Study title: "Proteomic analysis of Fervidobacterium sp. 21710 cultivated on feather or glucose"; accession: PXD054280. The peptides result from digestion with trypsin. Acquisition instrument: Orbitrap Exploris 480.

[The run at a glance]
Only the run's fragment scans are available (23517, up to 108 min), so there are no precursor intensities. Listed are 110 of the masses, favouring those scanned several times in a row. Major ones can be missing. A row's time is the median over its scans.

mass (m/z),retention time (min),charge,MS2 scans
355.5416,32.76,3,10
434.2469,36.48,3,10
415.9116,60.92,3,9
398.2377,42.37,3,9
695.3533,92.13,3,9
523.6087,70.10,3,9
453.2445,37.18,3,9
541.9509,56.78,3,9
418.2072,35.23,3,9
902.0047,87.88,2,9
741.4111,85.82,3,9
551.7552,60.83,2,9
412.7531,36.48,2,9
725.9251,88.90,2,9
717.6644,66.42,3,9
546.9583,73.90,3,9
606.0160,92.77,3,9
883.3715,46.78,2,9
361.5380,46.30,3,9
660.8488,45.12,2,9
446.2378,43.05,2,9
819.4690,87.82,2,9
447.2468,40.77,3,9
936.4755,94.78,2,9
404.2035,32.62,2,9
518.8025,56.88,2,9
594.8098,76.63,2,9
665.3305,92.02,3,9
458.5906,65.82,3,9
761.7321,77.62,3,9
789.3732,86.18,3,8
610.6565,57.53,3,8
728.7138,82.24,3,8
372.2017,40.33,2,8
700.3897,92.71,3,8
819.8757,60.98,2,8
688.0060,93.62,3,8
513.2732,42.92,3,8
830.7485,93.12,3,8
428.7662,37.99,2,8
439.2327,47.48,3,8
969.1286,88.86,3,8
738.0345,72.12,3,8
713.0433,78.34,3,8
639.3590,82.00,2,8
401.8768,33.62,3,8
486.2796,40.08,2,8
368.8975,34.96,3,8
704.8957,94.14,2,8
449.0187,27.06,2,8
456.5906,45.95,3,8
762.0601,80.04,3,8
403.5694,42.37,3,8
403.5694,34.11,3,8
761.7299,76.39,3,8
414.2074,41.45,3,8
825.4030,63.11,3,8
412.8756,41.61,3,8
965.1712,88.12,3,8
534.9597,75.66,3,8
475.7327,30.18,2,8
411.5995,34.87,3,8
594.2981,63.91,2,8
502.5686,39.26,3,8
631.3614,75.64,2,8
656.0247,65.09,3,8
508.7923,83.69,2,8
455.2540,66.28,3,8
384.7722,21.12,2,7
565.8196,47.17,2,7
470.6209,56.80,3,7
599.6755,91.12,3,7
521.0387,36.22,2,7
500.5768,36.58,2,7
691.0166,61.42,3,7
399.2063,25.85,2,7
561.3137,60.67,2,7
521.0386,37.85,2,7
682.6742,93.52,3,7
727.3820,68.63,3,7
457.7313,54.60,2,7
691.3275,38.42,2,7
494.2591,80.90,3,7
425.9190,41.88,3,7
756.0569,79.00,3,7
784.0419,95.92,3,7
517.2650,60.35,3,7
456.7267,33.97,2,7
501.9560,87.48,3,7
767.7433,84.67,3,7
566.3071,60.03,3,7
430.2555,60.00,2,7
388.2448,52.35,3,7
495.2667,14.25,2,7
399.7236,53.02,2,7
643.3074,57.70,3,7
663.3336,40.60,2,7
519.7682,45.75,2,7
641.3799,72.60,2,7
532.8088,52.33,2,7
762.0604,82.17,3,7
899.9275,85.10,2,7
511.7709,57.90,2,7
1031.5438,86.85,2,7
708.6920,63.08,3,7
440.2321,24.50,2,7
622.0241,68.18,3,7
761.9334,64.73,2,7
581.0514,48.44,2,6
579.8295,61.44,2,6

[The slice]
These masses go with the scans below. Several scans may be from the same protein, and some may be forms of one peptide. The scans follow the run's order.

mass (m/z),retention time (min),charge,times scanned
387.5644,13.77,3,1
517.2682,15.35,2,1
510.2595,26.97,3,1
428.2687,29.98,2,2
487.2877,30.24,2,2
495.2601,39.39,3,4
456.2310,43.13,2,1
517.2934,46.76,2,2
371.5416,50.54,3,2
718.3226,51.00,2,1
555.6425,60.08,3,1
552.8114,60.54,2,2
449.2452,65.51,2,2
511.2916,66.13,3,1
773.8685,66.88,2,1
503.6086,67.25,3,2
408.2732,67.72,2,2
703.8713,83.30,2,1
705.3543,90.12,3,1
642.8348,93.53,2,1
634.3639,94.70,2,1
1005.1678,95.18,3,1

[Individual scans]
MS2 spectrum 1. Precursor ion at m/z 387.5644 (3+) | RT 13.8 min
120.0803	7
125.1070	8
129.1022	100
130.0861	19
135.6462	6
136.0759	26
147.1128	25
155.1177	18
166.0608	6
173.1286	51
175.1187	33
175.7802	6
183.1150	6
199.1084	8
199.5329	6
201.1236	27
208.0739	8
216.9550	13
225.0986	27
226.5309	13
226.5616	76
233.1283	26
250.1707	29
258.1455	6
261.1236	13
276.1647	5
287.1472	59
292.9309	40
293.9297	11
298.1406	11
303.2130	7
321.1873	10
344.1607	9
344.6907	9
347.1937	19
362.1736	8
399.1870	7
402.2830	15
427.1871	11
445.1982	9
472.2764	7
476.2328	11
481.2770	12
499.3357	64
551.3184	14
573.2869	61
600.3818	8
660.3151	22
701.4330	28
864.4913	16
Marked peaks:
- y1 +R, 175.1187
- y2 +K, 303.2130
- y3 +V, 402.2830
- y4 +P, 499.3357
- y4^2, 250.1707
- y5 +T, 600.3818
- y6 +T, 701.4330
- y7 +Y, 864.4913
- y8^2 +P, 481.2770
- y8^3, 321.1873
- y8-H2O^2, 472.2764
- b2-NH3, 183.1150
- internal PYT-H2O, 344.1607
- internal PYT, 362.1736
- immonium Y, 136.0759
Sequence: KAPYTTPVKR
Certainty: secure
Lower-ranked matches: n/a

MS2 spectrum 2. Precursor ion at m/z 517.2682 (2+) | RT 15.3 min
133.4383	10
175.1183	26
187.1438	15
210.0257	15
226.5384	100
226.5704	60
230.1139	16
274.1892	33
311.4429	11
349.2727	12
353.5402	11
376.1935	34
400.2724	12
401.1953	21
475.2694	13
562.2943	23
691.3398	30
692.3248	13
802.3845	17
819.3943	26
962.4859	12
Marked peaks:
- y1 +R, 175.1183
- y4 +SGG, 376.1935
- y5 +V, 475.2694
- y6 +S, 562.2943
- y7 +E, 691.3398
- y8 +Q, 819.3943
- b8, 802.3845
- y8-H2O^2, 401.1953
- a2, 187.1438
- internal TQ, 230.1139
Sequence: ITQESVSGGR
Certainty: secure
Lower-ranked matches: n/a

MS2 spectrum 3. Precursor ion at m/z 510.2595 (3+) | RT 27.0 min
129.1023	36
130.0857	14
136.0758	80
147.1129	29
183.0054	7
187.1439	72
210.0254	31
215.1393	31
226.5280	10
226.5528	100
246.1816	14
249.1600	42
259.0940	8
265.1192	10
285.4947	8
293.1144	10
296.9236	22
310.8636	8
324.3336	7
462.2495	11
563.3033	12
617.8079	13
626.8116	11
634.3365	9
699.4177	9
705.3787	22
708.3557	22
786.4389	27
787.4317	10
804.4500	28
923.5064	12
Marked peaks:
- y1 +K, 147.1129
- y2 +V, 246.1816
- y7, 786.4389
- y8 +H, 923.5064
- y8^2, 462.2495
- y11^2 +EEA, 626.8116
- y12^2 +Y, 708.3557
- y1-H2O, 129.1023
- y1-NH3, 130.0857
- y11-H2O^2, 617.8079
- a2, 249.1600
- immonium Y, 136.0758
Sequence: IYEEAHSNPELVK
Certainty: secure
Lower-ranked matches: n/a

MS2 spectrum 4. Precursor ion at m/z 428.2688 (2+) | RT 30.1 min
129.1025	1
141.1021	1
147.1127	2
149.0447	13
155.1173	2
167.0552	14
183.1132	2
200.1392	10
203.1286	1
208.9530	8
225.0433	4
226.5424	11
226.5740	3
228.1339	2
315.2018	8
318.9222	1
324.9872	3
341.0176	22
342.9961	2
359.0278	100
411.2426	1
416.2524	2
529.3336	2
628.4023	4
Marked peaks:
- y1 +K, 147.1127
- y3 +PA, 315.2018
- y4 +T, 416.2524
- y5 +I, 529.3336
- y6 +V, 628.4023
- b2 +NI, 228.1339
- y1-H2O, 129.1025
- a2, 200.1392
Sequence: NIVITPAK
Certainty: probable
Lower-ranked matches: n/a

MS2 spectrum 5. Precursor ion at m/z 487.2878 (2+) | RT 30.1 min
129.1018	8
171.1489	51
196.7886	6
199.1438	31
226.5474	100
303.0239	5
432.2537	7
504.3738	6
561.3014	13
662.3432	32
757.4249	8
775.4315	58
Marked peaks:
- y4, 432.2537
- y5 +E, 561.3014
- y6 +T, 662.3432
- y7 +L, 775.4315
- b2 +VV, 199.1438
- y7-H2O, 757.4249
- a2, 171.1489
Sequence: VVLTEGTVR
Certainty: secure
Lower-ranked matches: n/a

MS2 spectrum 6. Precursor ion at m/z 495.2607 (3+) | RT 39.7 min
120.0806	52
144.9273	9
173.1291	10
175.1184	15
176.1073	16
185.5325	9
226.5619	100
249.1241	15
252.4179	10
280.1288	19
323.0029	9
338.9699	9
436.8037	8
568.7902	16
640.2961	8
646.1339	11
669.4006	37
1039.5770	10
Marked peaks: none made
Sequence: no confident match

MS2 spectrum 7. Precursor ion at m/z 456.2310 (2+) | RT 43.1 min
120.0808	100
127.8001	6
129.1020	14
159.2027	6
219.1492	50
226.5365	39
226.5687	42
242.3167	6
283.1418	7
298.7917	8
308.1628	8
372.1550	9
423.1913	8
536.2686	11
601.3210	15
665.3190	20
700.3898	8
Marked peaks:
- y3 +M(+15.99)EK, 423.1913
- y4 +I, 536.2686
- y5 +E, 665.3190
- y1-H2O, 129.1020
- y5-CH4SO, 601.3210
- y6-CH4SO, 700.3898
- a2, 219.1492
- immonium F, 120.0808
Sequence: FVEIM(+15.99)EK
Certainty: secure
Lower-ranked matches: n/a

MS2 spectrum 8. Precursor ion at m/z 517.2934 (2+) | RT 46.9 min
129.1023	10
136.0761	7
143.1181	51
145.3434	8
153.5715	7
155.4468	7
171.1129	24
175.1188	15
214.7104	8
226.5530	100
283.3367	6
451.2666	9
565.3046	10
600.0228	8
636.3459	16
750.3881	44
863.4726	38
Marked peaks:
- y1 +R, 175.1188
- y3 +YL, 451.2666
- y4 +N, 565.3046
- y5 +A, 636.3459
- y6 +N, 750.3881
- y7 +L, 863.4726
- b2 +AV, 171.1129
- a2, 143.1181
- immonium Y, 136.0761
Sequence: AVLNANYLR
Certainty: secure
Lower-ranked matches: n/a

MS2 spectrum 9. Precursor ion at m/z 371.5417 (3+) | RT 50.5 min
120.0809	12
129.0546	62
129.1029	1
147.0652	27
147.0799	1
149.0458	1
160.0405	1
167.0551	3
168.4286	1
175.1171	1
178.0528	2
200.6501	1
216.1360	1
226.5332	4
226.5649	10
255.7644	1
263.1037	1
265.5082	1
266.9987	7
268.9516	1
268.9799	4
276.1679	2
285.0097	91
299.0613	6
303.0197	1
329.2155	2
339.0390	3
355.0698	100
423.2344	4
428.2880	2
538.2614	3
Marked peaks:
- y1 +R, 175.1171
- y2 +T, 276.1679
- y3 +F, 423.2344
- y4 +D, 538.2614
- b2 +SK, 216.1360
- b3 +I, 329.2155
- b4 +V, 428.2880
- immonium F, 120.0809
Sequence: SKIVFDFTR
Certainty: probable
Lower-ranked matches: n/a

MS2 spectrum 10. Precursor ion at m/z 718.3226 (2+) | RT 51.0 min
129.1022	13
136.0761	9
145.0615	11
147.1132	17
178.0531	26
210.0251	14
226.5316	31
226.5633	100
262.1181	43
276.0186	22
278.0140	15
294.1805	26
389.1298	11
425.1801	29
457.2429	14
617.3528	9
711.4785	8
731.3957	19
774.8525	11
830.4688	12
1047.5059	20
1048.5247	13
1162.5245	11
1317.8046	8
Marked peaks:
- y1 +K, 147.1132
- y5, 617.3528
- y6 +N, 731.3957
- y7 +V, 830.4688
- y9 +GC(+57.02), 1047.5059
- y10 +D, 1162.5245
- b2 +SG, 145.0615
- b4 +ED, 389.1298
- y1-H2O, 129.1022
Sequence: SGEDGC(+57.02)VNLDELK
Certainty: secure
Lower-ranked matches: n/a

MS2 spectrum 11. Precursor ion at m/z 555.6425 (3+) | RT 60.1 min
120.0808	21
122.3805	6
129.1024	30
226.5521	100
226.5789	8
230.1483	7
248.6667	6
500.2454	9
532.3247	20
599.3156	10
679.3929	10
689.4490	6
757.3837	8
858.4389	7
Marked peaks:
- y4, 532.3247
- y5 +F, 679.3929
- b4, 500.2454
- b5 +V, 599.3156
- b7 +SA, 757.3837
- b8 +T, 858.4389
- immonium F, 120.0808
Sequence: RLDDVSATKFPIFR
Certainty: probable
Lower-ranked matches: n/a

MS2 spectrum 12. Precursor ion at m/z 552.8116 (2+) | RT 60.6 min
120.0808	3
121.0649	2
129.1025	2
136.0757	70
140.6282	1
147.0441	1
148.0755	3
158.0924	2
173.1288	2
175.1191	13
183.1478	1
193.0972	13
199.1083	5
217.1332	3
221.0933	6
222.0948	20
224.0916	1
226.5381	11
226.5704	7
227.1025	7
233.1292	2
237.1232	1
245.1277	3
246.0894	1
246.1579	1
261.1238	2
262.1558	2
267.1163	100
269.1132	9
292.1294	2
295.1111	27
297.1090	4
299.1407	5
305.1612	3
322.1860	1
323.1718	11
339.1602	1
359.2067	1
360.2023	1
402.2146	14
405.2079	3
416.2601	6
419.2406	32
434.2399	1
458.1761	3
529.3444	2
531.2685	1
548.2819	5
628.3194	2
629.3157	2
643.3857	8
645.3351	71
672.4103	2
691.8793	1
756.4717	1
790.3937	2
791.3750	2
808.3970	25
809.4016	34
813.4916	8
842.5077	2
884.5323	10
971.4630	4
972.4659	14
Marked peaks:
- y1 +R, 175.1191
- y2 +A, 246.1579
- y4 +GI, 416.2601
- y5 +I, 529.3444
- y6 +N, 643.3857
- y7 +L, 756.4717
- y8 +G, 813.4916
- y9 +A, 884.5323
- b2 +GY, 221.0933
- b3 +A, 292.1294
- y1-NH3, 158.0924
- a2, 193.0972
- immonium Y, 136.0757
Sequence: GYAGLNIGIAR
Certainty: secure
Lower-ranked matches: n/a
Another precursor seems to contribute: MYYPEPFR, charge 2, m/z 551.75; its peaks: b2 295.1111, y2 322.1860, y3 419.2406, b3 458.1761, y4 548.2819, y5 645.3351, y6 808.3970, y7 971.4630

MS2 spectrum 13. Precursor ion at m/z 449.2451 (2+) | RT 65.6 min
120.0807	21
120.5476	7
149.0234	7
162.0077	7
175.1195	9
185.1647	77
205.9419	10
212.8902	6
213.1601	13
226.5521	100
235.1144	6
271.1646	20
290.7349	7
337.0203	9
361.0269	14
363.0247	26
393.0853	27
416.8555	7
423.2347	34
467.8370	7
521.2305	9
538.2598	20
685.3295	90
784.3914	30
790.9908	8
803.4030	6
Compared with scan 9, the neutral mass is about 215.13 Da lighter. Recurring here: that scan's y1, y3 and y4. Shifted by that mass: that scan's b4 to 213.1601 (b2 here).
Marked peaks:
- y1 +R, 175.1195
- y3 +FT, 423.2347
- y4 +D, 538.2598
- y5 +F, 685.3295
- y6 +V, 784.3914
- b2 +IV, 213.1601
- y4-NH3, 521.2305
- a2, 185.1647
- immonium F, 120.0807
Sequence: IVFDFTR
Certainty: secure
Lower-ranked matches: n/a

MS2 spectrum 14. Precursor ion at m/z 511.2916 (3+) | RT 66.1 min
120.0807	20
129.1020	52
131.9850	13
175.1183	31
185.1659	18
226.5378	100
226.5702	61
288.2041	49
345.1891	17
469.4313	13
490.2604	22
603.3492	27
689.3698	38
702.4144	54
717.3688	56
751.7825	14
Marked peaks:
- y1 +R, 175.1183
- y2 +I, 288.2041
- y4 +SD, 490.2604
- y5 +L, 603.3492
- y6 +V, 702.4144
- b6, 717.3688
- a6, 689.3698
- immonium F, 120.0807
Sequence: FREGNLIVLSDIR
Certainty: secure
Lower-ranked matches: n/a

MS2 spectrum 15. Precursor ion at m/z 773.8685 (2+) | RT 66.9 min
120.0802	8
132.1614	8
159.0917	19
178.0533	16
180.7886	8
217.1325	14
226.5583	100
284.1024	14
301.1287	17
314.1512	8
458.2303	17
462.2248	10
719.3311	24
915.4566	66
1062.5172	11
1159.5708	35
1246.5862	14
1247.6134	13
Marked peaks:
- y4, 462.2248
- y7 +AAD, 719.3311
- y9 +PV, 915.4566
- y9^2, 458.2303
- y10 +F, 1062.5172
- y11 +P, 1159.5708
- y12 +S, 1246.5862
- b2 +WN, 301.1287
- b2-NH3, 284.1024
- immonium F, 120.0802
- immonium W, 159.0917
Sequence: WNSPFPVAADESAR
Certainty: probable
Lower-ranked matches: n/a

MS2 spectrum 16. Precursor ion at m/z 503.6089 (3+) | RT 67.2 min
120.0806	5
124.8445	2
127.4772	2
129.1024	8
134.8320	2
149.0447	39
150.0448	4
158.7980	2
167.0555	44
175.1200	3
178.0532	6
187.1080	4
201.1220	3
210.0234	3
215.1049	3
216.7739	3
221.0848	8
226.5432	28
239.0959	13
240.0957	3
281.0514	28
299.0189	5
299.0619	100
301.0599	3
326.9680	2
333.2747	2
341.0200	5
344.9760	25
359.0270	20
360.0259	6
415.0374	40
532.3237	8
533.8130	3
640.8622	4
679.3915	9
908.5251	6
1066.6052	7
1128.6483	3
Marked peaks:
- y1 +R, 175.1200
- y4 +PIF, 532.3237
- y5 +F, 679.3915
- y7 +TK, 908.5251
- y9 +SA, 1066.6052
- y9^2, 533.8130
- y11^2 +DV, 640.8622
- a2, 201.1220
- immonium F, 120.0806
Sequence: LDDVSATKFPIFR
Certainty: probable
Lower-ranked matches: n/a

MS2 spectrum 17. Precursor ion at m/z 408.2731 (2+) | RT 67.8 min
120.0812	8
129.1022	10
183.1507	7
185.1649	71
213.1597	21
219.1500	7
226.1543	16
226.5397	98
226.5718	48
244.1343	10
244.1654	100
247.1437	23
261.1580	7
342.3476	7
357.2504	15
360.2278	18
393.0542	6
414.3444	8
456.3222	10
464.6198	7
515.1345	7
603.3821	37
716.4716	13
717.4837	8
Marked peaks:
- y2 +PK, 244.1654
- y3 +L, 357.2504
- y4 +V, 456.3222
- y5 +F, 603.3821
- y6 +L, 716.4716
- b2 +VL, 213.1597
- b3 +F, 360.2278
- y1-H2O, 129.1022
- y2-H2O, 226.1543
- a2, 185.1649
- internal FV-CO, 219.1500
- internal FV, 247.1437
- internal LF, 261.1580
- immonium F, 120.0812
Sequence: VLFVLPK
Certainty: secure
Lower-ranked matches: n/a

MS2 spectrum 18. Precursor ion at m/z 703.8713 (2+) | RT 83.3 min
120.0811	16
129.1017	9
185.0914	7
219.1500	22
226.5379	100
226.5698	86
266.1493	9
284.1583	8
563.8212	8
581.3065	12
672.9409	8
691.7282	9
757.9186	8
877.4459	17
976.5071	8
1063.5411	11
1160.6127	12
Marked peaks:
- y8, 877.4459
- y9 +V, 976.5071
- y10 +S, 1063.5411
- y11 +P, 1160.6127
- y1-H2O, 129.1017
- a2, 219.1500
- internal PSV-H2O, 266.1493
- internal PSV, 284.1583
- immonium F, 120.0811
Sequence: VFPSVMDAVNSIK
Certainty: probable
Lower-ranked matches: n/a

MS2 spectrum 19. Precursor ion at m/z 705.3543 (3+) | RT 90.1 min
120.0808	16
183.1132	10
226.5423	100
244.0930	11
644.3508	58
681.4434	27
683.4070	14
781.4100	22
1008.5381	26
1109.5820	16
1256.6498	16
Marked peaks:
- y5, 644.3508
- y6 +H, 781.4100
- y8 +NL, 1008.5381
- y9 +T, 1109.5820
- y10 +F, 1256.6498
- internal NE, 244.0930
- immonium F, 120.0808
Sequence: INEDMAALFTNLHPFQPR
Certainty: probable
Lower-ranked matches: n/a

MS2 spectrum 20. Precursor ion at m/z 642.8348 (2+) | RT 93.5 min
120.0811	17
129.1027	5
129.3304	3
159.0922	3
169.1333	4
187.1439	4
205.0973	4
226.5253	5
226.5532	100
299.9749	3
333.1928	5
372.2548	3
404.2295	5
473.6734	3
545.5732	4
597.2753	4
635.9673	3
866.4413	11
Marked peaks:
- y2 +WK, 333.1928
- y3 +A, 404.2295
- y7, 866.4413
- b2 +FG, 205.0973
- y1-H2O, 129.1027
- immonium F, 120.0811
- immonium W, 159.0922
Sequence: FGTIDSFLAWK
Certainty: probable
Lower-ranked matches: n/a

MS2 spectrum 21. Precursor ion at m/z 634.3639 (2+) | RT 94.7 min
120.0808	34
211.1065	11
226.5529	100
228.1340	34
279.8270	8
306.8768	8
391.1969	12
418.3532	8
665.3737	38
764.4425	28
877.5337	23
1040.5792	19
Marked peaks:
- y5, 665.3737
- y6 +V, 764.4425
- y7 +I, 877.5337
- y8 +Y, 1040.5792
- b2 +LN, 228.1340
- b3 +Y, 391.1969
- b2-NH3, 211.1065
- immonium F, 120.0808
Sequence: LNYIVPFFVR
Certainty: probable
Lower-ranked matches: n/a

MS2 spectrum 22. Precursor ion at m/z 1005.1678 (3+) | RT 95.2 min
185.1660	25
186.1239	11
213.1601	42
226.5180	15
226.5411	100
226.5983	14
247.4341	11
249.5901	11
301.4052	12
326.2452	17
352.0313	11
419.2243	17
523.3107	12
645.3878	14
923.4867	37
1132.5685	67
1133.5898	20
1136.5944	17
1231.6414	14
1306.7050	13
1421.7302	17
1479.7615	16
Marked peaks:
- y4, 419.2243
- y6 +II, 645.3878
- y8 +YD, 923.4867
- y10 +NV, 1136.5944
- y12 +GL, 1306.7050
- y13 +D, 1421.7302
- b2 +VI, 213.1601
- b3 +I, 326.2452
- a2, 185.1660
Sequence: VIIADNPNNNEGNNIDGLNVYDIINASK
Certainty: probable
Lower-ranked matches: n/a

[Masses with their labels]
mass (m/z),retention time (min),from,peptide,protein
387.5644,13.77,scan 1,KAPYTTPVKR,gcvPB
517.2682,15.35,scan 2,ITQESVSGGR,Uncharacterized protein (A0A172T3A6)
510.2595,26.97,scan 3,IYEEAHSNPELVK,gcvPB
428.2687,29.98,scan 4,NIVITPAK,DUF5723 domain-containing protein (A0A7V4NFU6)
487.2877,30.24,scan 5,VVLTEGTVR,rplD
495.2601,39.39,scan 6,no label,-
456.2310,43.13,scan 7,FVEIM(+15.99)EK,gcvPB
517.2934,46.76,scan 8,AVLNANYLR,gcvPB
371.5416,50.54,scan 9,SKIVFDFTR,Anti-sigma factor antagonist (A0A7V4NEM1)
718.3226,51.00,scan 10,SGEDGC(+57.02)VNLDELK,gcvPB
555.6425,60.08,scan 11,RLDDVSATKFPIFR,gcvPB
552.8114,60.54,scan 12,GYAGLNIGIAR,DUF5723 domain-containing protein (A0A7V4NFU6)
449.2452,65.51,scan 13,IVFDFTR,Anti-sigma factor antagonist (A0A7V4NEM1)
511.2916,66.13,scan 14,FREGNLIVLSDIR,rplD
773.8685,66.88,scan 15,WNSPFPVAADESAR,Dipeptide epimerase (A0A172T4A0)
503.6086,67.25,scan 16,LDDVSATKFPIFR,gcvPB
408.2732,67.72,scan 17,VLFVLPK,rplD
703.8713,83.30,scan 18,VFPSVMDAVNSIK,Anti-sigma factor antagonist (A0A7V4NEM1)
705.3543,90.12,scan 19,INEDMAALFTNLHPFQPR,gcvPB
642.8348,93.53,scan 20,FGTIDSFLAWK,glpK
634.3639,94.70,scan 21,LNYIVPFFVR,Uncharacterized protein (A0A172T3A6)
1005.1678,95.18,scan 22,VIIADNPNNNEGNNIDGLNVYDIINASK,rplD

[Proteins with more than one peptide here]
- Scans 1, 3, 7, 8, 10, 11, 16 and 19: 8 peptides of Probable glycine dehydrogenase (decarboxylating) subunit 2 (gcvPB, A0A7V4KEP3, Fervidobacterium pennivorans). These scans cover residues 80-97, 183-195, 347-355 and 432-474 of its 477 residues.
- Scans 2 and 21: 2 peptides of Uncharacterized protein (JM64_05430, A0A172T3A6, Fervidobacterium pennivorans). These scans cover residues 121-130 and 135-144 of its 455 residues.
- Scans 4 and 12: 2 peptides of DUF5723 domain-containing protein (ENT78_07615, A0A7V4NFU6, Fervidobacterium pennivorans). These scans cover residues 254-261 and 339-349 of its 407 residues.
- Scans 5, 14, 17 and 22: 4 peptides of Large ribosomal subunit protein uL4 (rplD, A0A832II17, Fervidobacterium pennivorans). These scans cover residues 118-130, 153-159 and 179-215 of its 223 residues.
- Scans 9, 13 and 18: 3 peptides of Anti-sigma factor antagonist (ENT78_03890, A0A7V4NEM1, Fervidobacterium pennivorans). These scans cover residues 41-49 and 99-111 of its 111 residues.